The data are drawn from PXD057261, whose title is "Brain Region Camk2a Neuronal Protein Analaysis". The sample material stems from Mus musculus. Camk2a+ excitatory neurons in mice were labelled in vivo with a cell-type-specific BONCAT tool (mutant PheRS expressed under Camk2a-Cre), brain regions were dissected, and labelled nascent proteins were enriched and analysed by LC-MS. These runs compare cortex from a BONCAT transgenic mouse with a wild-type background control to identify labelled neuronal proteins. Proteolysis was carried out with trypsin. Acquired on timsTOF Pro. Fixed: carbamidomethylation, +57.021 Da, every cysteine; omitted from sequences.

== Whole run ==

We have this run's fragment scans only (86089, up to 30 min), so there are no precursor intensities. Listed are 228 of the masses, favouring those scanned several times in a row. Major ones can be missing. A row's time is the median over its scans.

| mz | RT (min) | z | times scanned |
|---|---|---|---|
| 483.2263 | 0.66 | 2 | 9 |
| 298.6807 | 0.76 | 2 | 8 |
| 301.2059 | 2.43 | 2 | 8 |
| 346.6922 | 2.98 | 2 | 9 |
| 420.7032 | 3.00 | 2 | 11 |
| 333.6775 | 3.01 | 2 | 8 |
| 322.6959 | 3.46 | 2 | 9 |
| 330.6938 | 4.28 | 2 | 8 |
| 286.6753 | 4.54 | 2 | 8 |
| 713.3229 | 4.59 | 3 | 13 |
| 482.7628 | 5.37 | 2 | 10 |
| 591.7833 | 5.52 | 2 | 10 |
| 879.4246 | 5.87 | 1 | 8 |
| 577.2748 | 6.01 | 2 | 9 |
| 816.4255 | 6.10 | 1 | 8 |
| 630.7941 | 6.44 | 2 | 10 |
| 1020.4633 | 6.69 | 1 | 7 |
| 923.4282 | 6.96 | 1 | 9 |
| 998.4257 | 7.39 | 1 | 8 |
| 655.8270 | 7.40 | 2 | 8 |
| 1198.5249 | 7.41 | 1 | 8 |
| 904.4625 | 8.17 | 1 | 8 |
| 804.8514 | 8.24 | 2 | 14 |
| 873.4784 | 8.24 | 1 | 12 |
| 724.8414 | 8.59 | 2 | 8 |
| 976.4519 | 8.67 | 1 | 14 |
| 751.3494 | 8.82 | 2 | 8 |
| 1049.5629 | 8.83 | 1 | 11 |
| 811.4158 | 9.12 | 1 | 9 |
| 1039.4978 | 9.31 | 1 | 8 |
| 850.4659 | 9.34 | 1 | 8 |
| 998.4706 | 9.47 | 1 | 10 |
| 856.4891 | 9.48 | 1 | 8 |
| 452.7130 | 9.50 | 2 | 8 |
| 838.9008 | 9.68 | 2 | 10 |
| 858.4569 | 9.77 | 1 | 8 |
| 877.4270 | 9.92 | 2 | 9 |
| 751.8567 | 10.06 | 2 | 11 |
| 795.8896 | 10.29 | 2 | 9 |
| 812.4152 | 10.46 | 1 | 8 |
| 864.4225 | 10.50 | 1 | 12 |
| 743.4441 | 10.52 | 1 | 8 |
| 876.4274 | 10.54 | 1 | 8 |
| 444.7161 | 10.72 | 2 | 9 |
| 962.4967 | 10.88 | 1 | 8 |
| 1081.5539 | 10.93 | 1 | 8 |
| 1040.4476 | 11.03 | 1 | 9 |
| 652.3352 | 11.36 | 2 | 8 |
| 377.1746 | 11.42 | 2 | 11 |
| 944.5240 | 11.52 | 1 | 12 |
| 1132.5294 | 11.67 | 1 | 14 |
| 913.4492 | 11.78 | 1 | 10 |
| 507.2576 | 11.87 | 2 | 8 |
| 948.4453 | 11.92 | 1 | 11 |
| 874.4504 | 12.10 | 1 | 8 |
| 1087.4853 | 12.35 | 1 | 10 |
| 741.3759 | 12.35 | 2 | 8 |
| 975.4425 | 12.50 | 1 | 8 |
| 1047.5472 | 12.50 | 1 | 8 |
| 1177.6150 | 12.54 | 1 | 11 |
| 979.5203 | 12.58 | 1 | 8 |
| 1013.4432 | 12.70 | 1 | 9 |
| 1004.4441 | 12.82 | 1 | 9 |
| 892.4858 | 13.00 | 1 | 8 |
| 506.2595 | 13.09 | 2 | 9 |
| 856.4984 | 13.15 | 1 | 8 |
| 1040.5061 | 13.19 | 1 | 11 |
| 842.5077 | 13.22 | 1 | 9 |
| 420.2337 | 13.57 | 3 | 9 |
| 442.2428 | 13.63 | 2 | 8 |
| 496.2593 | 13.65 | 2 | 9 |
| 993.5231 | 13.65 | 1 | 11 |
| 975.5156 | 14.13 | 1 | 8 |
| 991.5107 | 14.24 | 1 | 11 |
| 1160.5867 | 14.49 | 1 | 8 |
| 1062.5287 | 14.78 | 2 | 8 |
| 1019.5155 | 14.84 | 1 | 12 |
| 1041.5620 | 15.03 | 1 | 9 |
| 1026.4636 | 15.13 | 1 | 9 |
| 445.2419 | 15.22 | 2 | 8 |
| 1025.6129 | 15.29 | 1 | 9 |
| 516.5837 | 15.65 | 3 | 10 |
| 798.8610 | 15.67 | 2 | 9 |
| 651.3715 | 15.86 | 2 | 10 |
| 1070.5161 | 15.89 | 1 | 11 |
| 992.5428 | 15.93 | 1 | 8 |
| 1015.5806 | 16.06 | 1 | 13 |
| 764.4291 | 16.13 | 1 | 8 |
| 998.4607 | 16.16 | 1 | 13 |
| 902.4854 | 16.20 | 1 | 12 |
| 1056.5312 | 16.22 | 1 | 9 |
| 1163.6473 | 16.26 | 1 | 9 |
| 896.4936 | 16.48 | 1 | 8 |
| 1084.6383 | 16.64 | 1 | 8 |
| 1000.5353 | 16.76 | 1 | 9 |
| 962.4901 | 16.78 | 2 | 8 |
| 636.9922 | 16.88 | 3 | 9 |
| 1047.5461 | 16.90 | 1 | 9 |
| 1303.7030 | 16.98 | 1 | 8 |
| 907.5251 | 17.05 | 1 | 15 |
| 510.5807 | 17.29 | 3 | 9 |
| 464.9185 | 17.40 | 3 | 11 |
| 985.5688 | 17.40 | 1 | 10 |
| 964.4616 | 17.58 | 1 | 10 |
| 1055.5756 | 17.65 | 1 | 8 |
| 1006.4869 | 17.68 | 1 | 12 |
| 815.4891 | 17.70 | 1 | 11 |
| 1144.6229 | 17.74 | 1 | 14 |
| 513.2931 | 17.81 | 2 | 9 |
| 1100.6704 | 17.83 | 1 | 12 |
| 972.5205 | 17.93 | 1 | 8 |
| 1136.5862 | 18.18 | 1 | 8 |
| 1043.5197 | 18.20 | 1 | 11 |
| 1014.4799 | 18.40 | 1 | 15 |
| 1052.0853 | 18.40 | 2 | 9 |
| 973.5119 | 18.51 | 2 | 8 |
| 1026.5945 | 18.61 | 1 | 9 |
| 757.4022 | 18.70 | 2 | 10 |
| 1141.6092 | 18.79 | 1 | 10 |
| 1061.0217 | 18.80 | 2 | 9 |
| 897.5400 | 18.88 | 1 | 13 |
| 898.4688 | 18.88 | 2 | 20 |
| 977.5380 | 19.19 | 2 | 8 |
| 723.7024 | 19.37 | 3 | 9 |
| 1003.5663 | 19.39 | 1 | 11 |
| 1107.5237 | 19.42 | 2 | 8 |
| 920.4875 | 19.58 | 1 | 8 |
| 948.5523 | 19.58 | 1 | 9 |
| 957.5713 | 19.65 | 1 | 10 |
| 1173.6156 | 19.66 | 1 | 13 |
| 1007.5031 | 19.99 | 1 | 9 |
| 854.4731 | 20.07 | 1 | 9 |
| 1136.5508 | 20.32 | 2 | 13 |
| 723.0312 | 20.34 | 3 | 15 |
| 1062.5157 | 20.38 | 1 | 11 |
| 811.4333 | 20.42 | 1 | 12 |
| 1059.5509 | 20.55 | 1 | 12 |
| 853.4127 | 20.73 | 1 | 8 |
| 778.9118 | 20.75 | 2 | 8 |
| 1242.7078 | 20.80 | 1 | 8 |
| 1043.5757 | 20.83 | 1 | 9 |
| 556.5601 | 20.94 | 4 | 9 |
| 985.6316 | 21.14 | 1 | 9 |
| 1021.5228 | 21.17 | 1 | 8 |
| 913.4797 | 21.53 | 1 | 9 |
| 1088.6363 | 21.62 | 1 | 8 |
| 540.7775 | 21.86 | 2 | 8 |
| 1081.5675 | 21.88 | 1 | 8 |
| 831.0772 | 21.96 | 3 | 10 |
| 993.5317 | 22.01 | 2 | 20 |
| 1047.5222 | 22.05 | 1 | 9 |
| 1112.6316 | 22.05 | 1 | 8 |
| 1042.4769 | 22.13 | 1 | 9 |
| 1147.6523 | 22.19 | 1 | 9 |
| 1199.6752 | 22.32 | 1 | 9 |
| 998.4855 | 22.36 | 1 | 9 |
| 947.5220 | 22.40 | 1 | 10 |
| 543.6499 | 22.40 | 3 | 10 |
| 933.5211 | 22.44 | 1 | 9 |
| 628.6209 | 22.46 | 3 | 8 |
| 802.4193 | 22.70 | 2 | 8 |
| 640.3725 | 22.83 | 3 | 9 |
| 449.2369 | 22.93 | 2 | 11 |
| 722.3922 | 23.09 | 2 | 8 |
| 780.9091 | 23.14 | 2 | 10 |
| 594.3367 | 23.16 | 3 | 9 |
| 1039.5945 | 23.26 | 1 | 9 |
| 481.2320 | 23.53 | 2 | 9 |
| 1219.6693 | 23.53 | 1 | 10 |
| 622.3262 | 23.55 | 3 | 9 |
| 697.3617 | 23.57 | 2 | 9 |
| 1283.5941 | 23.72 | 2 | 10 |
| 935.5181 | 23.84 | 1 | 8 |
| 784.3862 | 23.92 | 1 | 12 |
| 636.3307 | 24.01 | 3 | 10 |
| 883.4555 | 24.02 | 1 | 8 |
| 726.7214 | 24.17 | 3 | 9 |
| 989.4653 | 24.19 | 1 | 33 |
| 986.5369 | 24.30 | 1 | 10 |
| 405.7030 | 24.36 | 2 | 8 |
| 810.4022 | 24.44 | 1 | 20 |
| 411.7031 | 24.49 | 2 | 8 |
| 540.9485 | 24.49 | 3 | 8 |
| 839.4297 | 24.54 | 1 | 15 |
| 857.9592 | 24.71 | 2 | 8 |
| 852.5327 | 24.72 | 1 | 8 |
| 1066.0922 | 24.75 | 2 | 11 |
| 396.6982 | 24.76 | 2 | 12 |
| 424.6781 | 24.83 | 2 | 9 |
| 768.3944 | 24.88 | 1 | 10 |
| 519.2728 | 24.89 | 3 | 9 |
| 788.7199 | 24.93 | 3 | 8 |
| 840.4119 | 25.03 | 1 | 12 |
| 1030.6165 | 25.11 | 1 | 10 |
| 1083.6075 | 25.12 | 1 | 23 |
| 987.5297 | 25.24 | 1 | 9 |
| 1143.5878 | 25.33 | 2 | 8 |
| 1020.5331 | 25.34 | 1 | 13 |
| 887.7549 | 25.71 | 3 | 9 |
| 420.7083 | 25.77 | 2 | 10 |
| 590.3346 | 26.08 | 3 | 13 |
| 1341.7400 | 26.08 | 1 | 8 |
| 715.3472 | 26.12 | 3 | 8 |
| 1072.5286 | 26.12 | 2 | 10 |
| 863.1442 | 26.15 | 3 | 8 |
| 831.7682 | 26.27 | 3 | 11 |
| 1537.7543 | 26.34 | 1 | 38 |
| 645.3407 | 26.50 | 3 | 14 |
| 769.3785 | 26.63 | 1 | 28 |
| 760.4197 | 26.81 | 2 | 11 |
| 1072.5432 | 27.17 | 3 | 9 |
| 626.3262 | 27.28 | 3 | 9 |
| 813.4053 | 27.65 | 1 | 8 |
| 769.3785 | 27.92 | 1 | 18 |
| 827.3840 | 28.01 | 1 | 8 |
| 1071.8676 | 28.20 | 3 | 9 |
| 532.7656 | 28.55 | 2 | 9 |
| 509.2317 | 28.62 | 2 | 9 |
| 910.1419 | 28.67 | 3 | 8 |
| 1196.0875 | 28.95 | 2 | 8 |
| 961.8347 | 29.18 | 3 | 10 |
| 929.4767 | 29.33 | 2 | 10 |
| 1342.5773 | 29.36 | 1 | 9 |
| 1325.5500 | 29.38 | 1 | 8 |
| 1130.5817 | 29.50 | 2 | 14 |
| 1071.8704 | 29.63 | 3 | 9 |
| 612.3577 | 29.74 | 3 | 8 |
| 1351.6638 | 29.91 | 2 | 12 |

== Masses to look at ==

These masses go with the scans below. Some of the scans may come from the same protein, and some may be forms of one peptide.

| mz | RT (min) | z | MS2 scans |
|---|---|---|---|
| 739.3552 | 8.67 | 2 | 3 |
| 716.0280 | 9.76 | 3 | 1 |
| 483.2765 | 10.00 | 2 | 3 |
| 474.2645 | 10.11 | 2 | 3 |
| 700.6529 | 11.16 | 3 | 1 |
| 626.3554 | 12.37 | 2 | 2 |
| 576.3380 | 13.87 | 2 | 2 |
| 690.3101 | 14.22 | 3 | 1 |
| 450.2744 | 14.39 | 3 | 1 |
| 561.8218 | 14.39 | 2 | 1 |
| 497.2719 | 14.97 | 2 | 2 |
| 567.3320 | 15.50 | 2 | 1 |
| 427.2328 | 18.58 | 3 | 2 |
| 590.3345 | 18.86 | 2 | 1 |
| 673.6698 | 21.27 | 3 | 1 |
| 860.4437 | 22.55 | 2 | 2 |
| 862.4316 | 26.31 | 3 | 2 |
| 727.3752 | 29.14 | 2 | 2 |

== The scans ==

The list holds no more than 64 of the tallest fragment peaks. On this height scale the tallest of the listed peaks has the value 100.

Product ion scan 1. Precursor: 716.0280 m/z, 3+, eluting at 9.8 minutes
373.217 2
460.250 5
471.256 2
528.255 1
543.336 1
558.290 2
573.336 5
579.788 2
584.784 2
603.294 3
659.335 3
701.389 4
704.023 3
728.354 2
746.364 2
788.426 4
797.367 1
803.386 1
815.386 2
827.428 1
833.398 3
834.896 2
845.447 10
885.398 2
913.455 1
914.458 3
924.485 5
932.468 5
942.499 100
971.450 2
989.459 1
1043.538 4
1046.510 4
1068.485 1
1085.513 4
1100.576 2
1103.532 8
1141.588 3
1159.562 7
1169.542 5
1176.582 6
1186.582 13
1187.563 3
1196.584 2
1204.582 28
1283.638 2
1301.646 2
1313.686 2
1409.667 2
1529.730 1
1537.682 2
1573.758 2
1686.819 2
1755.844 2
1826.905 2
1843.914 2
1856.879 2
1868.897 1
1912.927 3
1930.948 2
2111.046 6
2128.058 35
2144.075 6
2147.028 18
Likeliest peptide: SKSPASTSSVNGTPGSQLSTPR
Estimated confidence: 0.99
From: Serine/threonine-protein kinase DCLK1 (Dclk1, Q9JLM8)
Fragment assignments:
373.217 2 y3
460.250 5 y4
471.256 2 b5
528.255 1 ?
543.336 1 ?
558.290 2 b6
573.336 5 y5
579.788 2 ?
584.784 2 ?
603.294 3 ?
659.335 3 b7
701.389 4 y6
704.023 3 ?
728.354 2 b8-H2O
746.364 2 b8
788.426 4 y7
797.367 1 ?
803.386 1 ?
815.386 2 b9-H2O
827.428 1 y8-H2O
833.398 3 b9
834.896 2 ?
845.447 10 y8
885.398 2 ?
913.455 1 y19-H2O++
914.458 3 b10-H2O
924.485 5 y9-H2O
932.468 5 b10
942.499 100 y9
971.450 2 ?
989.459 1 ?
1043.538 4 y10
1046.510 4 b11
1068.485 1 ?
1085.513 4 b12-H2O
1100.576 2 y11
1103.532 8 b12
1141.588 3 ?
1159.562 7 ?
1169.542 5 ?
1176.582 6 a13
1186.582 13 b13-H2O
1187.563 3 b13-NH3
1196.584 2 ?
1204.582 28 b13
1283.638 2 ?
1301.646 2 b14
1313.686 2 y13
1409.667 2 ?
1529.730 1 ?
1537.682 2 ?
1573.758 2 b17
1686.819 2 b18
1755.844 2 b19-H2O
1826.905 2 y19-NH3
1843.914 2 y19
1856.879 2 b20-H2O
1868.897 1 ?
1912.927 3 y20-H2O
1930.948 2 y20
2111.046 6 ?
2128.058 35 ?
2144.075 6 ?
2147.028 18 ?

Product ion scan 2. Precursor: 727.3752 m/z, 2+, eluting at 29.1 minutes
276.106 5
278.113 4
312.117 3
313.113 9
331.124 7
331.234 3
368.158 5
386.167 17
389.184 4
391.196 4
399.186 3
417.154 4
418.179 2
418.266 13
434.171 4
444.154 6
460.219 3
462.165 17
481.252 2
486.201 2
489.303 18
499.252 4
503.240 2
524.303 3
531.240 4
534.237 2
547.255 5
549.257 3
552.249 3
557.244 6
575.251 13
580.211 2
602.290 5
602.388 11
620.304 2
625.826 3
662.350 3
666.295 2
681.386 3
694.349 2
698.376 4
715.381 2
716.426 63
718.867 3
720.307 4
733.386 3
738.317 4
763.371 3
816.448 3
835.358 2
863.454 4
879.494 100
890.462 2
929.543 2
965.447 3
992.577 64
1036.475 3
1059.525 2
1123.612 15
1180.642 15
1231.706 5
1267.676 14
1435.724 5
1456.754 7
Likeliest peptide: DASGMLYNLASAIK
Estimated confidence: 0.99
From: Serine/threonine-protein kinase DCLK1 (Dclk1, Q9JLM8)
Fragment assignments:
276.106 5 ?
278.113 4 YN internal
312.117 3 ?
313.113 9 b4-H2O
331.124 7 b4
331.234 3 y3
368.158 5 ?
386.167 17 ?
389.184 4 SGML internal
391.196 4 LYN internal
399.186 3 ?
417.154 4 ?
418.179 2 ?
418.266 13 y4
434.171 4 a5
444.154 6 b5-H2O
460.219 3 ?
462.165 17 b5
481.252 2 ?
486.201 2 ?
489.303 18 y5
499.252 4 ?
503.240 2 ?
524.303 3 ?
531.240 4 ?
534.237 2 ?
547.255 5 a6
549.257 3 ?
552.249 3 ?
557.244 6 b6-H2O
575.251 13 b6
580.211 2 ?
602.290 5 ?
602.388 11 y6
620.304 2 ?
625.826 3 y12-NH3++
662.350 3 ?
666.295 2 ?
681.386 3 ?
694.349 2 ?
698.376 4 ?
715.381 2 ?
716.426 63 y7
718.867 3 precursor-NH3++
720.307 4 b7-H2O
733.386 3 ?
738.317 4 b7
763.371 3 ?
816.448 3 ?
835.358 2 ?
863.454 4 ?
879.494 100 y8
890.462 2 ?
929.543 2 ?
965.447 3 b9
992.577 64 y9
1036.475 3 b10
1059.525 2 ?
1123.612 15 y10
1180.642 15 y11
1231.706 5 ?
1267.676 14 y12
1435.724 5 ?
1456.754 7 ?

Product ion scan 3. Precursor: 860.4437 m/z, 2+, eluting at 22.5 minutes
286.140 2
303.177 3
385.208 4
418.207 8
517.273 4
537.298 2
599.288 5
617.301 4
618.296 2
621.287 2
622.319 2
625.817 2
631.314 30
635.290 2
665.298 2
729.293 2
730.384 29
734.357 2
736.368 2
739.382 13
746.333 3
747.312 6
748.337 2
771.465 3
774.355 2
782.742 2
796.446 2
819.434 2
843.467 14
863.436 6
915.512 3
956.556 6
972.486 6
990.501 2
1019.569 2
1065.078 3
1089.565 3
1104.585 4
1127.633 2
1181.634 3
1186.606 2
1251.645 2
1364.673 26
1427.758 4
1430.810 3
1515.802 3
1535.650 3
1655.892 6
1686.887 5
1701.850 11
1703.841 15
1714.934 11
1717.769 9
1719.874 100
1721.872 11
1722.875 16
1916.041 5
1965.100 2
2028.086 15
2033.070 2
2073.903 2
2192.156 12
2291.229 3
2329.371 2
Likeliest peptide: ELINM(ox)M(ox)LLVNVDQR
Estimated confidence: 0.99
From: Serine/threonine-protein kinase DCLK1 (Dclk1, Q9JLM8)
Fragment assignments:
286.140 2 ?
303.177 3 y2
385.208 4 ?
418.207 8 y3
517.273 4 y4
537.298 2 ?
599.288 5 b5-H2O
617.301 4 b5
618.296 2 ?
621.287 2 ?
622.319 2 ?
625.817 2 y10++
631.314 30 y5
635.290 2 ?
665.298 2 ?
729.293 2 ?
730.384 29 y6
734.357 2 ?
736.368 2 ?
739.382 13 y12++
746.333 3 b6-H2O
747.312 6 b6-NH3
748.337 2 ?
771.465 3 ?
774.355 2 ?
782.742 2 ?
796.446 2 ?
819.434 2 ?
843.467 14 y7
863.436 6 ?
915.512 3 ?
956.556 6 y8
972.486 6 b8-H2O
990.501 2 b8
1019.569 2 ?
1065.078 3 ?
1089.565 3 b9
1104.585 4 ?
1127.633 2 ?
1181.634 3 ?
1186.606 2 b10-NH3
1251.645 2 ?
1364.673 26 y11
1427.758 4 ?
1430.810 3 ?
1515.802 3 ?
1535.650 3 ?
1655.892 6 ?
1686.887 5 ?
1701.850 11 ?
1703.841 15 ?
1714.934 11 ?
1717.769 9 ?
1719.874 100 precursor
1721.872 11 ?
1722.875 16 ?
1916.041 5 ?
1965.100 2 ?
2028.086 15 ?
2033.070 2 ?
2073.903 2 ?
2192.156 12 ?
2291.229 3 ?
2329.371 2 ?

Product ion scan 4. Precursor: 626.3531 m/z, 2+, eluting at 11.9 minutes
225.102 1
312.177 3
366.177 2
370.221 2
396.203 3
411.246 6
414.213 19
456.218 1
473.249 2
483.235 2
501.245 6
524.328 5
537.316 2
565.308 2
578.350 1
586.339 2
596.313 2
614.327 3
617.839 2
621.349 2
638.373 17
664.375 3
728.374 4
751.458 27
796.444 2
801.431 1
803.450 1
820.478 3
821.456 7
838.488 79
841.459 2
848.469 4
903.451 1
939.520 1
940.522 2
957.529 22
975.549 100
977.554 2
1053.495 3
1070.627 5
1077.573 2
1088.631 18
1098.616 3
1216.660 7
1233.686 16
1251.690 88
Likeliest peptide: YLHSLNIVHR
Estimated confidence: 0.99
From: Serine/threonine-protein kinase DCLK1 (Dclk1, Q9JLM8)
Fragment assignments:
225.102 1 ?
312.177 3 y2
366.177 2 ?
370.221 2 ?
396.203 3 b3-H2O
411.246 6 y3
414.213 19 b3
456.218 1 ?
473.249 2 a4
483.235 2 b4-H2O
501.245 6 b4
524.328 5 y4
537.316 2 ?
565.308 2 ?
578.350 1 ?
586.339 2 ?
596.313 2 b5-H2O
614.327 3 b5
617.839 2 precursor-NH3++
621.349 2 y5-NH3
638.373 17 y5
664.375 3 ?
728.374 4 b6
751.458 27 y6
796.444 2 ?
801.431 1 ?
803.450 1 ?
820.478 3 y7-H2O
821.456 7 y7-NH3
838.488 79 y7
841.459 2 b7
848.469 4 ?
903.451 1 ?
939.520 1 ?
940.522 2 b8
957.529 22 y8-H2O
975.549 100 y8
977.554 2 ?
1053.495 3 ?
1070.627 5 y9-H2O
1077.573 2 b9
1088.631 18 y9
1098.616 3 ?
1216.660 7 ?
1233.686 16 ?
1251.690 88 precursor

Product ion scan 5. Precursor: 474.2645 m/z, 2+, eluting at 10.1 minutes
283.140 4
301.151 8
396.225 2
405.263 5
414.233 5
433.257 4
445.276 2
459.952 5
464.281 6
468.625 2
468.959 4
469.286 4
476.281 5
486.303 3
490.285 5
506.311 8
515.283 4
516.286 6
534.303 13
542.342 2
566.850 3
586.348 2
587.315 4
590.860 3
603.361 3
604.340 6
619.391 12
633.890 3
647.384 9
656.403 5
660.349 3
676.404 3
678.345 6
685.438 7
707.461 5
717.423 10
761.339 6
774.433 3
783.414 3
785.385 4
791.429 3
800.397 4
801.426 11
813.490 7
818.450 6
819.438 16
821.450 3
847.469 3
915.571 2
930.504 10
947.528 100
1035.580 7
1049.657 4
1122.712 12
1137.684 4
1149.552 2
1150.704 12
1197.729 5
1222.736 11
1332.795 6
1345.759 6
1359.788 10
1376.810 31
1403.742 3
Likeliest peptide: RLYTLD(-h2o)GK
Estimated confidence: 0.85
From: Serine/threonine-protein kinase DCLK1 (Dclk1, Q9JLM8)
Fragment assignments:
283.140 4 y3-H2O
301.151 8 y3
396.225 2 y4-H2O
405.263 5 a3
414.233 5 y4
433.257 4 b3
445.276 2 ?
459.952 5 ?
464.281 6 ?
468.625 2 ?
468.959 4 ?
469.286 4 ?
476.281 5 ?
486.303 3 ?
490.285 5 ?
506.311 8 a4
515.283 4 y5
516.286 6 ?
534.303 13 b4
542.342 2 ?
566.850 3 ?
586.348 2 ?
587.315 4 ?
590.860 3 ?
603.361 3 ?
604.340 6 ?
619.391 12 a5
633.890 3 ?
647.384 9 b5
656.403 5 ?
660.349 3 ?
676.404 3 ?
678.345 6 y6
685.438 7 ?
707.461 5 ?
717.423 10 ?
761.339 6 ?
774.433 3 ?
783.414 3 b7-H2O
785.385 4 ?
791.429 3 y7
800.397 4 ?
801.426 11 b7
813.490 7 ?
818.450 6 ?
819.438 16 ?
821.450 3 ?
847.469 3 ?
915.571 2 ?
930.504 10 ?
947.528 100 precursor
1035.580 7 ?
1049.657 4 ?
1122.712 12 ?
1137.684 4 ?
1149.552 2 ?
1150.704 12 ?
1197.729 5 ?
1222.736 11 ?
1332.795 6 ?
1345.759 6 ?
1359.788 10 ?
1376.810 31 ?
1403.742 3 ?

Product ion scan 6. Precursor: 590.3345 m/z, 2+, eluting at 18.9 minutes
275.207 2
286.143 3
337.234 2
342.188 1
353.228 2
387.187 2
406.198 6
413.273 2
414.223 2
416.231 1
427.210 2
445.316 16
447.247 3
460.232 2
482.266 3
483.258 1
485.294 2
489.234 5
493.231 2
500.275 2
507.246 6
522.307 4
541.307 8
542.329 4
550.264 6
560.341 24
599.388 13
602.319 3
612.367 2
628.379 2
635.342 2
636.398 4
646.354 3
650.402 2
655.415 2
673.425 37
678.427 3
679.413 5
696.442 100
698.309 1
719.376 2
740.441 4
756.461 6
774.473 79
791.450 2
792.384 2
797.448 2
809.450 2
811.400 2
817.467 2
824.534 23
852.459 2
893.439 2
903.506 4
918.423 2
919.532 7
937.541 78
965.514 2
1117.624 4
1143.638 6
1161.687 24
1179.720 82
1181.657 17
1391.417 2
Likeliest peptide: (fo)-TIYTIDGLKK
Estimated confidence: 0.85
From: Serine/threonine-protein kinase DCLK1 (Dclk1, Q9JLM8)
Fragment assignments:
275.207 2 y2
286.143 3 ?
337.234 2 ?
342.188 1 ?
353.228 2 ?
387.187 2 TIDG internal
406.198 6 b3
413.273 2 ?
414.223 2 ?
416.231 1 ?
427.210 2 ?
445.316 16 y4
447.247 3 ?
460.232 2 ?
482.266 3 ?
483.258 1 ?
485.294 2 ?
489.234 5 b4-H2O
493.231 2 YTID internal
500.275 2 ?
507.246 6 b4
522.307 4 ?
541.307 8 ?
542.329 4 y5-H2O
550.264 6 ?
560.341 24 y5
599.388 13 ?
602.319 3 b5-H2O
612.367 2 ?
628.379 2 ?
635.342 2 ?
636.398 4 ?
646.354 3 ?
650.402 2 ?
655.415 2 y6-H2O
673.425 37 y6
678.427 3 ?
679.413 5 ?
696.442 100 ?
698.309 1 ?
719.376 2 ?
740.441 4 ?
756.461 6 y7-H2O
774.473 79 y7
791.450 2 ?
792.384 2 b7
797.448 2 ?
809.450 2 ?
811.400 2 ?
817.467 2 ?
824.534 23 ?
852.459 2 ?
893.439 2 ?
903.506 4 ?
918.423 2 ?
919.532 7 y8-H2O
937.541 78 y8
965.514 2 ?
1117.624 4 ?
1143.638 6 ?
1161.687 24 ?
1179.720 82 ?
1181.657 17 ?
1391.417 2 ?

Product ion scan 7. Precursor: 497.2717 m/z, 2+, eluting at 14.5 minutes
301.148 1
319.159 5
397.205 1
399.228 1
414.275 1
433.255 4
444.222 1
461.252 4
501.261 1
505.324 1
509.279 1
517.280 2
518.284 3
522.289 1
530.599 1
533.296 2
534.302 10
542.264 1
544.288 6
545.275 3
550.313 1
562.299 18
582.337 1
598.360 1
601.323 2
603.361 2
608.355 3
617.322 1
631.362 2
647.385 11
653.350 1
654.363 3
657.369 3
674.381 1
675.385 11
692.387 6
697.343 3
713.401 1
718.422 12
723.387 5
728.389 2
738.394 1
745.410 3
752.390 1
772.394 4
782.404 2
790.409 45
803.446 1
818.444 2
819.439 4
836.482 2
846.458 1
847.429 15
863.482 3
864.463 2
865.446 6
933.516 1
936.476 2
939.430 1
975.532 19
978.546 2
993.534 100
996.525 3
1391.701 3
Likeliest peptide: (fo)-RLYTLDGK
Estimated confidence: 0.80
From: Serine/threonine-protein kinase DCLK1 (Dclk1, Q9JLM8), if the peptide is right
Fragment assignments:
301.148 1 y3-H2O
319.159 5 y3
397.205 1 ?
399.228 1 ?
414.275 1 ?
433.255 4 a3
444.222 1 b3-NH3
461.252 4 b3
501.261 1 ?
505.324 1 ?
509.279 1 ?
517.280 2 ?
518.284 3 ?
522.289 1 ?
530.599 1 ?
533.296 2 y5
534.302 10 a4
542.264 1 ?
544.288 6 b4-H2O
545.275 3 b4-NH3
550.313 1 ?
562.299 18 b4
582.337 1 ?
598.360 1 ?
601.323 2 ?
603.361 2 ?
608.355 3 ?
617.322 1 ?
631.362 2 ?
647.385 11 a5
653.350 1 ?
654.363 3 ?
657.369 3 b5-H2O
674.381 1 ?
675.385 11 b5
692.387 6 ?
697.343 3 ?
713.401 1 ?
718.422 12 ?
723.387 5 ?
728.389 2 ?
738.394 1 ?
745.410 3 ?
752.390 1 ?
772.394 4 b6-H2O
782.404 2 ?
790.409 45 b6
803.446 1 ?
818.444 2 ?
819.439 4 a7
836.482 2 ?
846.458 1 ?
847.429 15 b7
863.482 3 ?
864.463 2 ?
865.446 6 ?
933.516 1 ?
936.476 2 ?
939.430 1 ?
975.532 19 ?
978.546 2 ?
993.534 100 precursor
996.525 3 ?
1391.701 3 ?

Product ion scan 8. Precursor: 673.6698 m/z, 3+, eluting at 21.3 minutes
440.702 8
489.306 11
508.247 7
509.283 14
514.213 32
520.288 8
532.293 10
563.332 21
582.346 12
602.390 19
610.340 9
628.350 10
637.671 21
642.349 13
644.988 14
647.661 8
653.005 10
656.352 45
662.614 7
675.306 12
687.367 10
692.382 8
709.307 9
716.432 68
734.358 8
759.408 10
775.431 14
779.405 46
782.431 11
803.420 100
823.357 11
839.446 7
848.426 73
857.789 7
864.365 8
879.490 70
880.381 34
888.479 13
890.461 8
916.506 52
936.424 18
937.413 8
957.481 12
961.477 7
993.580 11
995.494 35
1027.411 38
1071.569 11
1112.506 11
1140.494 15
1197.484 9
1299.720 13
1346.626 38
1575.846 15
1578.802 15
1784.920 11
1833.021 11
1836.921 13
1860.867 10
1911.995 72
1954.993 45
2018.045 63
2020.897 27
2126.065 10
Compared with scan 2, this peptide measures about 565.25 Da heavier. Shared peaks include scan 2's y5, y6, y7 and y8. Moved by the same mass: scan 2's b5 to 1027.411 (b9 here), b6 to 1140.494 (b10 here).
Likeliest peptide: YTERDASGM(ox)LYNLASAIK
Estimated confidence: 0.90
From: Serine/threonine-protein kinase DCLK1 (Dclk1, Q9JLM8)
Fragment assignments:
440.702 8 b8++
489.306 11 y5
508.247 7 ?
509.283 14 ?
514.213 32 b9++
520.288 8 ?
532.293 10 ?
563.332 21 ?
582.346 12 ?
602.390 19 y6
610.340 9 y12-CH4SO++
628.350 10 ?
637.671 21 ?
642.349 13 y12++
644.988 14 ?
647.661 8 ?
653.005 10 ?
656.352 45 ?
662.614 7 ?
675.306 12 ?
687.367 10 ?
692.382 8 ?
709.307 9 b12++
716.432 68 y7
734.358 8 ?
759.408 10 ?
775.431 14 ?
779.405 46 ?
782.431 11 ?
803.420 100 ?
823.357 11 b7
839.446 7 ?
848.426 73 ?
857.789 7 ?
864.365 8 ?
879.490 70 y8
880.381 34 b8
888.479 13 ?
890.461 8 ?
916.506 52 ?
936.424 18 ?
937.413 8 ?
957.481 12 ?
961.477 7 ?
993.580 11 ?
995.494 35 ?
1027.411 38 b9
1071.569 11 ?
1112.506 11 a10
1140.494 15 b10
1197.484 9 ?
1299.720 13 ?
1346.626 38 ?
1575.846 15 ?
1578.802 15 ?
1784.920 11 ?
1833.021 11 ?
1836.921 13 ?
1860.867 10 ?
1911.995 72 ?
1954.993 45 ?
2018.045 63 ?
2020.897 27 ?
2126.065 10 ?

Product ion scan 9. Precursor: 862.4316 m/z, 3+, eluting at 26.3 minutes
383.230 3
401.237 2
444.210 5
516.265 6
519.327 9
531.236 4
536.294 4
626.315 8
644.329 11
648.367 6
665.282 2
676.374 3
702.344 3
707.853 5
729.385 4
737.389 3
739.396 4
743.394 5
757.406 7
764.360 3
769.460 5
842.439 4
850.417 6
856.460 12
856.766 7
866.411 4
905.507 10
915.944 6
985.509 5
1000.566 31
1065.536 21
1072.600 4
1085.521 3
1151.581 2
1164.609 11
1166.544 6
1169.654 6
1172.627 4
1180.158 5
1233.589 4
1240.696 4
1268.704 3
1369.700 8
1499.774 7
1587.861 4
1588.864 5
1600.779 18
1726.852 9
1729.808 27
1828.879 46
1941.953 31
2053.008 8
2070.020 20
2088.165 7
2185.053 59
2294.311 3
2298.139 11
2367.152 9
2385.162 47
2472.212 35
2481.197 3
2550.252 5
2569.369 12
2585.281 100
Likeliest peptide: ISSLDQLVEGESYVCGSIEPFKK
Estimated confidence: 0.99
From: Serine/threonine-protein kinase DCLK1 (Dclk1, Q9JLM8)
Fragment assignments:
383.230 3 b4-H2O
401.237 2 b4
444.210 5 SLDQ internal
516.265 6 b5
519.327 9 y4
531.236 4 ?
536.294 4 ?
626.315 8 b6-H2O
644.329 11 b6
648.367 6 y5
665.282 2 ?
676.374 3 ?
702.344 3 ?
707.853 5 y12++
729.385 4 ?
737.389 3 ?
739.396 4 b7-H2O
743.394 5 ?
757.406 7 b7
764.360 3 ?
769.460 5 ?
842.439 4 ?
850.417 6 ?
856.460 12 ?
856.766 7 precursor-NH3+++
866.411 4 ?
905.507 10 y8
915.944 6 ?
985.509 5 b9
1000.566 31 ?
1065.536 21 y9
1072.600 4 ?
1085.521 3 ?
1151.581 2 ?
1164.609 11 y10
1166.544 6 ?
1169.654 6 ?
1172.627 4 ?
1180.158 5 ?
1233.589 4 ?
1240.696 4 ?
1268.704 3 ?
1369.700 8 ?
1499.774 7 ?
1587.861 4 ?
1588.864 5 ?
1600.779 18 y14
1726.852 9 ?
1729.808 27 y15
1828.879 46 y16
1941.953 31 y17
2053.008 8 y18-NH3
2070.020 20 y18
2088.165 7 ?
2185.053 59 y19
2294.311 3 ?
2298.139 11 y20
2367.152 9 y21-H2O
2385.162 47 y21
2472.212 35 y22
2481.197 3 ?
2550.252 5 ?
2569.369 12 ?
2585.281 100 precursor
Probably mixed in: VETGILRPGM(ox)VVTFAPVNITTEVK, charge 3, m/z 863.14; its peaks: b7 769.460, y9 1000.566, b12 1268.704, b15 1587.861

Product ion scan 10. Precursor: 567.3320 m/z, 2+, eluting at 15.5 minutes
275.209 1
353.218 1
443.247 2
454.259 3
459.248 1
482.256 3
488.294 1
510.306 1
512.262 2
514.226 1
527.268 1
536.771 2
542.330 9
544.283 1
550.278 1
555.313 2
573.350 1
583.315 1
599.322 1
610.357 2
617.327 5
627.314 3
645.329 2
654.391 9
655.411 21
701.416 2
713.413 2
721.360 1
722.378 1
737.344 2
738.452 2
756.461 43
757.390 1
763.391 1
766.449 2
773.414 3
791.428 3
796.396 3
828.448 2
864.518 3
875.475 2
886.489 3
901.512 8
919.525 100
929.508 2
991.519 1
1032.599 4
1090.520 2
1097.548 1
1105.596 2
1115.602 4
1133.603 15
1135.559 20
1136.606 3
Likeliest peptide: TIYTID(-h2o)GLKK
Estimated confidence: 0.75
From: Serine/threonine-protein kinase DCLK1 (Dclk1, Q9JLM8), if the peptide is right
Fragment assignments:
275.209 1 y2
353.218 1 ?
443.247 2 ?
454.259 3 ?
459.248 1 ?
482.256 3 ?
488.294 1 ?
510.306 1 ?
512.262 2 ?
514.226 1 ?
527.268 1 ?
536.771 2 ?
542.330 9 y5
544.283 1 ?
550.278 1 ?
555.313 2 ?
573.350 1 ?
583.315 1 ?
599.322 1 ?
610.357 2 ?
617.327 5 ?
627.314 3 ?
645.329 2 ?
654.391 9 ?
655.411 21 y6
701.416 2 ?
713.413 2 ?
721.360 1 ?
722.378 1 ?
737.344 2 ?
738.452 2 y7-H2O
756.461 43 y7
757.390 1 ?
763.391 1 ?
766.449 2 ?
773.414 3 ?
791.428 3 ?
796.396 3 ?
828.448 2 ?
864.518 3 ?
875.475 2 ?
886.489 3 ?
901.512 8 y8-H2O
919.525 100 y8
929.508 2 ?
991.519 1 ?
1032.599 4 y9
1090.520 2 ?
1097.548 1 ?
1105.596 2 ?
1115.602 4 ?
1133.603 15 ?
1135.559 20 ?
1136.606 3 ?

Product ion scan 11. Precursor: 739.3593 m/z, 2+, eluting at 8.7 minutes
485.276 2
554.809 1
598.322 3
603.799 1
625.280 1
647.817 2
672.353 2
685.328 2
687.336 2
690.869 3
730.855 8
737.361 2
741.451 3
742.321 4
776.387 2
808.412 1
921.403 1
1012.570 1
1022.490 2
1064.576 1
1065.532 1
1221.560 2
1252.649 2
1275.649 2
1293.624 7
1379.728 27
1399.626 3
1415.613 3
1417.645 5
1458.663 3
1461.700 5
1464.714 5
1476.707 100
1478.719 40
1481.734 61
Likeliest peptide: SPSPSPTSPGS(ph)LRK
Estimated confidence: 0.60
Could also be: SPSPSPTS(ph)PGSLRK (0.15)
From: Serine/threonine-protein kinase DCLK1 (Dclk1, Q9JLM8), if the peptide is right
Fragment assignments, taking the likeliest candidate:
485.276 2 ?
554.809 1 y11-H3PO4++
598.322 3 y12-H3PO4++
603.799 1 y11++
625.280 1 ?
647.817 2 ?
672.353 2 ?
685.328 2 ?
687.336 2 y13-NH3++
690.869 3 ?
730.855 8 precursor-NH3++
737.361 2 y6
741.451 3 ?
742.321 4 ?
776.387 2 ?
808.412 1 ?
921.403 1 ?
1012.570 1 ?
1022.490 2 y9
1064.576 1 ?
1065.532 1 ?
1221.560 2 ?
1252.649 2 ?
1275.649 2 ?
1293.624 7 y12
1379.728 27 ?
1399.626 3 ?
1415.613 3 ?
1417.645 5 ?
1458.663 3 ?
1461.700 5 ?
1464.714 5 ?
1476.707 100 ?
1478.719 40 ?
1481.734 61 ?

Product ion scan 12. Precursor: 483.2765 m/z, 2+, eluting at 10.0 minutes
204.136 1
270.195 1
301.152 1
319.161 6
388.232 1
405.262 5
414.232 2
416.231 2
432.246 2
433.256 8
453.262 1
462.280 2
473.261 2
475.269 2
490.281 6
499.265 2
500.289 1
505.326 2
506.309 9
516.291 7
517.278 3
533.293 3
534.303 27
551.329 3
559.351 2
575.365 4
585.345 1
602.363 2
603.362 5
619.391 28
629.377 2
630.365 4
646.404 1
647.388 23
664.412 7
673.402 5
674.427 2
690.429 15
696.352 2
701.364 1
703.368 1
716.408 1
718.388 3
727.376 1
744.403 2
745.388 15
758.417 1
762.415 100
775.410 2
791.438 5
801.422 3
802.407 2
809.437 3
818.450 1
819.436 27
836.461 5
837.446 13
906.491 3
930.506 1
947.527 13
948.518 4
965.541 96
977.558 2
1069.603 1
Against scan 5, this peptide measures about 18.02 Da heavier. Shared peaks include that scan's b3, b4 and b5. Moved by the same mass: scan 5's b7 to 819.436, y4 to 432.246, y7 to 809.437.
Likeliest peptide: RLYTLDGK
Estimated confidence: 0.99
From: Serine/threonine-protein kinase DCLK1 (Dclk1, Q9JLM8)
Fragment assignments:
204.136 1 y2
270.195 1 b2
301.152 1 y3-H2O
319.161 6 y3
388.232 1 ?
405.262 5 a3
414.232 2 y4-H2O
416.231 2 b3-NH3
432.246 2 y4
433.256 8 b3
453.262 1 ?
462.280 2 ?
473.261 2 ?
475.269 2 ?
490.281 6 ?
499.265 2 ?
500.289 1 ?
505.326 2 ?
506.309 9 a4
516.291 7 b4-H2O
517.278 3 b4-NH3
533.293 3 y5
534.303 27 b4
551.329 3 ?
559.351 2 ?
575.365 4 ?
585.345 1 ?
602.363 2 ?
603.362 5 ?
619.391 28 a5
629.377 2 b5-H2O
630.365 4 b5-NH3
646.404 1 ?
647.388 23 b5
664.412 7 ?
673.402 5 ?
674.427 2 ?
690.429 15 ?
696.352 2 y6
701.364 1 ?
703.368 1 ?
716.408 1 ?
718.388 3 ?
727.376 1 ?
744.403 2 b6-H2O
745.388 15 b6-NH3
758.417 1 ?
762.415 100 b6
775.410 2 ?
791.438 5 a7
801.422 3 b7-H2O
802.407 2 b7-NH3
809.437 3 y7
818.450 1 ?
819.436 27 b7
836.461 5 ?
837.446 13 ?
906.491 3 ?
930.506 1 ?
947.527 13 ?
948.518 4 ?
965.541 96 precursor
977.558 2 ?
1069.603 1 ?

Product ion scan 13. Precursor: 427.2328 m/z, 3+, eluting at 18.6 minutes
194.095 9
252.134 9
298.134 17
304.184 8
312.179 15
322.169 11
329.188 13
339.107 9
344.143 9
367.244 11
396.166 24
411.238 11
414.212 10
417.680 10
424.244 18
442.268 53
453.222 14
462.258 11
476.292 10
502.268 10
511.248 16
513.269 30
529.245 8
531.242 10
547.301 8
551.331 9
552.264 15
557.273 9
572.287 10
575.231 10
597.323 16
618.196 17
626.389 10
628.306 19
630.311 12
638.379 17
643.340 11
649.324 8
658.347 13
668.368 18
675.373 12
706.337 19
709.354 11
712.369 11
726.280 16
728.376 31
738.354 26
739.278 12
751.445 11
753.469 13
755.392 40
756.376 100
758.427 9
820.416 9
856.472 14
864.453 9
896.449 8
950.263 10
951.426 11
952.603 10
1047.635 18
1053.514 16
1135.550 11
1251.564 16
Compared with scan 4, the neutral mass is about 27.98 Da heavier. Recurring here: scan 4's b3, y2, y5 and y6. Shifted by that mass: scan 4's b6 to 756.376.
Likeliest peptide: YLHS(fo)LNIVHR
Estimated confidence: 0.75
Could also be: (fo)-YLHSLNIVHR (0.15)
From: Serine/threonine-protein kinase DCLK1 (Dclk1, Q9JLM8)
Fragment assignments, taking the likeliest candidate:
194.095 9 ?
252.134 9 ?
298.134 17 ?
304.184 8 ?
312.179 15 y2
322.169 11 ?
329.188 13 ?
339.107 9 ?
344.143 9 ?
367.244 11 ?
396.166 24 ?
411.238 11 ?
414.212 10 b3
417.680 10 ?
424.244 18 ?
442.268 53 ?
453.222 14 ?
462.258 11 ?
476.292 10 ?
502.268 10 y8++
511.248 16 ?
513.269 30 ?
529.245 8 b4
531.242 10 ?
547.301 8 ?
551.331 9 ?
552.264 15 ?
557.273 9 ?
572.287 10 ?
575.231 10 ?
597.323 16 ?
618.196 17 ?
626.389 10 ?
628.306 19 ?
630.311 12 ?
638.379 17 y5
643.340 11 ?
649.324 8 ?
658.347 13 ?
668.368 18 ?
675.373 12 ?
706.337 19 ?
709.354 11 ?
712.369 11 ?
726.280 16 ?
728.376 31 a6
738.354 26 b6-H2O
739.278 12 ?
751.445 11 y6
753.469 13 ?
755.392 40 ?
756.376 100 b6
758.427 9 ?
820.416 9 ?
856.472 14 ?
864.453 9 ?
896.449 8 ?
950.263 10 ?
951.426 11 ?
952.603 10 ?
1047.635 18 ?
1053.514 16 ?
1135.550 11 ?
1251.564 16 ?

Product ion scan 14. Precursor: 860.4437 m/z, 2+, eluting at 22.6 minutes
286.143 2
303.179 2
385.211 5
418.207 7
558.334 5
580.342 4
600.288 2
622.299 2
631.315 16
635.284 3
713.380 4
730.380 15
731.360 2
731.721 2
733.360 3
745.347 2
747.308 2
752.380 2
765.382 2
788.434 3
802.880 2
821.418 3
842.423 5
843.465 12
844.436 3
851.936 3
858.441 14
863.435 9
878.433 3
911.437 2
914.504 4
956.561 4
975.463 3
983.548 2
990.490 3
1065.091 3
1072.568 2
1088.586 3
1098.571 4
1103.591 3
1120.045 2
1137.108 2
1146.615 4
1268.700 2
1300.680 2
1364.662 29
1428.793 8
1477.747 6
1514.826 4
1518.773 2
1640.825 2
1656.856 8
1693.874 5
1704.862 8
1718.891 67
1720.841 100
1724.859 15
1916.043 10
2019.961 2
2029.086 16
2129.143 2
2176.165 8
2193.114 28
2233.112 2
The same precursor as scan 3 and at about the same time. Recurring here: scan 3's b8, y2, y3, y5, y6, y7, y8 and y11.
Likeliest peptide: ELINM(ox)M(ox)LLVNVDQR
Estimated confidence: 0.99
From: Serine/threonine-protein kinase DCLK1 (Dclk1, Q9JLM8)
Fragment assignments:
286.143 2 ?
303.179 2 y2
385.211 5 ?
418.207 7 y3
558.334 5 ?
580.342 4 ?
600.288 2 ?
622.299 2 ?
631.315 16 y5
635.284 3 ?
713.380 4 ?
730.380 15 y6
731.360 2 ?
731.721 2 ?
733.360 3 ?
745.347 2 ?
747.308 2 b6-NH3
752.380 2 ?
765.382 2 ?
788.434 3 ?
802.880 2 ?
821.418 3 ?
842.423 5 ?
843.465 12 y7
844.436 3 ?
851.936 3 precursor-NH3++
858.441 14 ?
863.435 9 ?
878.433 3 ?
911.437 2 ?
914.504 4 ?
956.561 4 y8
975.463 3 ?
983.548 2 ?
990.490 3 b8
1065.091 3 ?
1072.568 2 ?
1088.586 3 ?
1098.571 4 ?
1103.591 3 y9
1120.045 2 ?
1137.108 2 ?
1146.615 4 ?
1268.700 2 ?
1300.680 2 ?
1364.662 29 y11
1428.793 8 ?
1477.747 6 y12
1514.826 4 ?
1518.773 2 ?
1640.825 2 ?
1656.856 8 ?
1693.874 5 ?
1704.862 8 ?
1718.891 67 ?
1720.841 100 ?
1724.859 15 ?
1916.043 10 ?
2019.961 2 ?
2029.086 16 ?
2129.143 2 ?
2176.165 8 ?
2193.114 28 ?
2233.112 2 ?

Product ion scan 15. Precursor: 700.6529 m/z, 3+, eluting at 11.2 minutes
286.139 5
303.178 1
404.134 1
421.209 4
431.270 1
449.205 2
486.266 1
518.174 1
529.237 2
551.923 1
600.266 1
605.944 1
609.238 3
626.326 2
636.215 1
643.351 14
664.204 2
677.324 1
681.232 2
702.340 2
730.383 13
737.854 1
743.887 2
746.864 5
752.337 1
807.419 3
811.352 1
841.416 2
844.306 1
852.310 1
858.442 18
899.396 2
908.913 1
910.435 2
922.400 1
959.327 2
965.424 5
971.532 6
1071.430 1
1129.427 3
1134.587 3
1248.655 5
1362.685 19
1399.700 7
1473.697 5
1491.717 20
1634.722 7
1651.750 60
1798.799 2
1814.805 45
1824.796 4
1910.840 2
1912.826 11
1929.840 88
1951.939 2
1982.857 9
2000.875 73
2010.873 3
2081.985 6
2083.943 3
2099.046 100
Likeliest peptide: VADYCENNYIQSPDKQR
Estimated confidence: 0.99
From: Abl interactor 2 (Abi2, P62484)
Fragment assignments:
286.139 5 b3
303.178 1 y2
404.134 1 ?
421.209 4 y7-NH3++
431.270 1 y3
449.205 2 b4
486.266 1 y8++
518.174 1 ?
529.237 2 ?
551.923 1 ?
600.266 1 ?
605.944 1 ?
609.238 3 b5
626.326 2 y5-NH3
636.215 1 ?
643.351 14 y5
664.204 2 ?
677.324 1 ?
681.232 2 ?
702.340 2 ?
730.383 13 y6
737.854 1 y12-NH3++
743.887 2 ?
746.864 5 ?
752.337 1 ?
807.419 3 ?
811.352 1 ?
841.416 2 y7-NH3
844.306 1 ?
852.310 1 b7
858.442 18 y7
899.396 2 b15++
908.913 1 ?
910.435 2 ?
922.400 1 ?
959.327 2 ?
965.424 5 y15++
971.532 6 y8
1071.430 1 ?
1129.427 3 b9
1134.587 3 y9
1248.655 5 ?
1362.685 19 y11
1399.700 7 ?
1473.697 5 y12-H2O
1491.717 20 y12
1634.722 7 y13-NH3
1651.750 60 y13
1798.799 2 ?
1814.805 45 y14
1824.796 4 ?
1910.840 2 ?
1912.826 11 y15-NH3
1929.840 88 y15
1951.939 2 ?
1982.857 9 y16-H2O
2000.875 73 y16
2010.873 3 ?
2081.985 6 ?
2083.943 3 ?
2099.046 100 ?

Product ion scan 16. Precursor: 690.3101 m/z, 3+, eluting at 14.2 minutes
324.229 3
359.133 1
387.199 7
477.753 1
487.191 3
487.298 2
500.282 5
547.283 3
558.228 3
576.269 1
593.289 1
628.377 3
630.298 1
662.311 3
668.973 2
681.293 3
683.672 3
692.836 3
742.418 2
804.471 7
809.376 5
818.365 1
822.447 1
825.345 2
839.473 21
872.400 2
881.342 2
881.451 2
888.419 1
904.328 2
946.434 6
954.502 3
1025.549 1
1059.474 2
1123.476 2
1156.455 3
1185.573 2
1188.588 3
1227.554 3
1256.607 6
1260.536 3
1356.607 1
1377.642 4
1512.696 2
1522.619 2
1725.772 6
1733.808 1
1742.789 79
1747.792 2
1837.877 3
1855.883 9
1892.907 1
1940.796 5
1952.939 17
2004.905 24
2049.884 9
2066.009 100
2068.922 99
Likeliest peptide: (ac)-SFGRDM(ox)ELEHFDERDK
Estimated confidence: 0.90
From: Serine/threonine-protein kinase DCLK1 (Dclk1, Q9JLM8)
Fragment assignments:
324.229 3 ?
359.133 1 ?
387.199 7 ?
477.753 1 ?
487.191 3 ?
487.298 2 ?
500.282 5 ?
547.283 3 y4
558.228 3 ?
576.269 1 ?
593.289 1 ?
628.377 3 ?
630.298 1 ?
662.311 3 y5
668.973 2 precursor-CH4SO+++
681.293 3 ?
683.672 3 ?
692.836 3 ?
742.418 2 ?
804.471 7 ?
809.376 5 y6
818.365 1 ?
822.447 1 ?
825.345 2 ?
839.473 21 ?
872.400 2 ?
881.342 2 b7
881.451 2 ?
888.419 1 ?
904.328 2 ?
946.434 6 y7
954.502 3 ?
1025.549 1 ?
1059.474 2 b9-CH4SO
1123.476 2 b9
1156.455 3 ?
1185.573 2 ?
1188.588 3 y9
1227.554 3 ?
1256.607 6 ?
1260.536 3 b10
1356.607 1 ?
1377.642 4 ?
1512.696 2 ?
1522.619 2 b12
1725.772 6 ?
1733.808 1 ?
1742.789 79 ?
1747.792 2 ?
1837.877 3 ?
1855.883 9 ?
1892.907 1 ?
1940.796 5 ?
1952.939 17 ?
2004.905 24 ?
2049.884 9 ?
2066.009 100 ?
2068.922 99 ?

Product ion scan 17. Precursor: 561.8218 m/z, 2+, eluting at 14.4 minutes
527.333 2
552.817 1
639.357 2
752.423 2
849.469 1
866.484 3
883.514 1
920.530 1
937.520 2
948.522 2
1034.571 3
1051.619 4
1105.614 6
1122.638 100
Likeliest peptide: APANLERPVR
Estimated confidence: 0.99
From: Abl interactor 2 (Abi2, P62484)
Fragment assignments:
527.333 2 y4
552.817 1 precursor-H2O++
639.357 2 y5-NH3
752.423 2 ?
849.469 1 b8
866.484 3 y7-NH3
883.514 1 y7
920.530 1 a9
937.520 2 y8-NH3
948.522 2 b9
1034.571 3 y9-NH3
1051.619 4 y9
1105.614 6 ?
1122.638 100 precursor

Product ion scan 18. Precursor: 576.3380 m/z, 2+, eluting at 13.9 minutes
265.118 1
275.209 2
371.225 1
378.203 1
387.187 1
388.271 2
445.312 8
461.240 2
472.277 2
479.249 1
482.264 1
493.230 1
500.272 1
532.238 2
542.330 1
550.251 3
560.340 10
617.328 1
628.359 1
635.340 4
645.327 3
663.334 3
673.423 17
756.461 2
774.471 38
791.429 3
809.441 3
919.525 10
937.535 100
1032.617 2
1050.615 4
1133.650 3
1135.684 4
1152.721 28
Relative to scan 6, this peptide measures about 27.99 Da lighter. Recurring here: scan 6's y2, y4, y5, y6, y7 and y8. Moved by the same mass: scan 6's b3 to 378.203, b4 to 479.249.
Likeliest peptide: TIYTIDGLKK
Estimated confidence: 0.99
From: Serine/threonine-protein kinase DCLK1 (Dclk1, Q9JLM8)
Fragment assignments:
265.118 1 YT internal
275.209 2 y2
371.225 1 ?
378.203 1 b3
387.187 1 TIDG internal
388.271 2 ?
445.312 8 y4
461.240 2 b4-H2O
472.277 2 ?
479.249 1 b4
482.264 1 ?
493.230 1 YTID internal
500.272 1 ?
532.238 2 ?
542.330 1 y5-H2O
550.251 3 ?
560.340 10 y5
617.328 1 ?
628.359 1 ?
635.340 4 ?
645.327 3 ?
663.334 3 ?
673.423 17 y6
756.461 2 y7-H2O
774.471 38 y7
791.429 3 ?
809.441 3 ?
919.525 10 y8-H2O
937.535 100 y8
1032.617 2 y9-H2O
1050.615 4 y9
1133.650 3 ?
1135.684 4 ?
1152.721 28 ?

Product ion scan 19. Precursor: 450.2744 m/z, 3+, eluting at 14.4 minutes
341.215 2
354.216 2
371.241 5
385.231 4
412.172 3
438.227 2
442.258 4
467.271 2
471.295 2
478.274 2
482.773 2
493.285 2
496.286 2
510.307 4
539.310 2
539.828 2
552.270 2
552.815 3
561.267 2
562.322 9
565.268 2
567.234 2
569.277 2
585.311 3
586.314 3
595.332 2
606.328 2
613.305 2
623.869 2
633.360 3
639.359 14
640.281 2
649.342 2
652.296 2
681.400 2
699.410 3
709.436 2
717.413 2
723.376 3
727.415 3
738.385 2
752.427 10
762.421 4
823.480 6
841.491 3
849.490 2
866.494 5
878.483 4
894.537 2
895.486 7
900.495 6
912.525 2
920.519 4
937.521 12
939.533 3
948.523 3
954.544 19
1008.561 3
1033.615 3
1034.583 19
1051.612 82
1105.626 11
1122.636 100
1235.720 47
Likeliest peptide: IIAPANLERPVR
Estimated confidence: 0.99
From: Abl interactor 2 (Abi2, P62484)
Fragment assignments:
341.215 2 ?
354.216 2 y3-NH3
371.241 5 y3
385.231 4 y6++
412.172 3 ?
438.227 2 ?
442.258 4 y7++
467.271 2 ?
471.295 2 ?
478.274 2 ?
482.773 2 ?
493.285 2 ?
496.286 2 LERP internal
510.307 4 y4-NH3
539.310 2 ?
539.828 2 ?
552.270 2 ?
552.815 3 y10-H2O++
561.267 2 ?
562.322 9 ?
565.268 2 ?
567.234 2 ?
569.277 2 ?
585.311 3 ?
586.314 3 ?
595.332 2 ?
606.328 2 ?
613.305 2 ?
623.869 2 ?
633.360 3 ?
639.359 14 y5-NH3
640.281 2 ?
649.342 2 ?
652.296 2 ?
681.400 2 ?
699.410 3 ?
709.436 2 ?
717.413 2 ?
723.376 3 ?
727.415 3 ?
738.385 2 ?
752.427 10 ?
762.421 4 ?
823.480 6 ?
841.491 3 ?
849.490 2 ?
866.494 5 y7-NH3
878.483 4 ?
894.537 2 ?
895.486 7 ?
900.495 6 ?
912.525 2 ?
920.519 4 ?
937.521 12 y8-NH3
939.533 3 ?
948.523 3 ?
954.544 19 y8
1008.561 3 ?
1033.615 3 ?
1034.583 19 y9-NH3
1051.612 82 y9
1105.626 11 y10-NH3
1122.636 100 y10
1235.720 47 y11

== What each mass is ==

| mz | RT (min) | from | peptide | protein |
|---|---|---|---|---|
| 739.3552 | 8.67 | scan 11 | SPSPSPTSPGS(ph)LRK (uncertain) | Dclk1, if the peptide is right |
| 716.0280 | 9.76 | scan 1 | SKSPASTSSVNGTPGSQLSTPR | Dclk1 |
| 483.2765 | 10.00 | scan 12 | RLYTLDGK | Dclk1 |
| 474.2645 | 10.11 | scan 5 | RLYTLD(-h2o)GK | Dclk1 |
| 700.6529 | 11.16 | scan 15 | VADYCENNYIQSPDKQR | Abi2 |
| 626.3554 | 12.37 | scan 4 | YLHSLNIVHR | Dclk1 |
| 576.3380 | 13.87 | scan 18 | TIYTIDGLKK | Dclk1 |
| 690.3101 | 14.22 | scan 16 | (ac)-SFGRDM(ox)ELEHFDERDK | Dclk1 |
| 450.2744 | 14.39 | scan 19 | IIAPANLERPVR | Abi2 |
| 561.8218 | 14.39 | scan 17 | APANLERPVR | Abi2 |
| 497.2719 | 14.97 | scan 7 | (fo)-RLYTLDGK (uncertain) | Dclk1, if the peptide is right |
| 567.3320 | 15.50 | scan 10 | TIYTID(-h2o)GLKK (uncertain) | Dclk1, if the peptide is right |
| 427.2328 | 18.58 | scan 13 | YLHS(fo)LNIVHR (site uncertain) | Dclk1 |
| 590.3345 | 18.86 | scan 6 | (fo)-TIYTIDGLKK | Dclk1 |
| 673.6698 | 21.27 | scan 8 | YTERDASGM(ox)LYNLASAIK | Dclk1 |
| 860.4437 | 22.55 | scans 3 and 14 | ELINM(ox)M(ox)LLVNVDQR | Dclk1 |
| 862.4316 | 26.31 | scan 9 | ISSLDQLVEGESYVCGSIEPFKK | Dclk1 |
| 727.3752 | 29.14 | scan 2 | DASGMLYNLASAIK | Dclk1 |

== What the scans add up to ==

- Scans 1, 2, 3, 4, 5, 6, 8, 9, 12, 13, 14, 16 and 18: 9 peptides of Serine/threonine-protein kinase DCLK1 (Dclk1, Q9JLM8). These scans cover residues 2-17, 107-139, 233-240, 305-326, 499-526 and 638-651 of its 756 residues. Scans 7, 10 and 11 may belong here too.
- Scans 15, 17 and 19: 3 peptides of Abl interactor 2 (Abi2, P62484). These scans cover residues 29-45 and 124-135 of its 446 residues.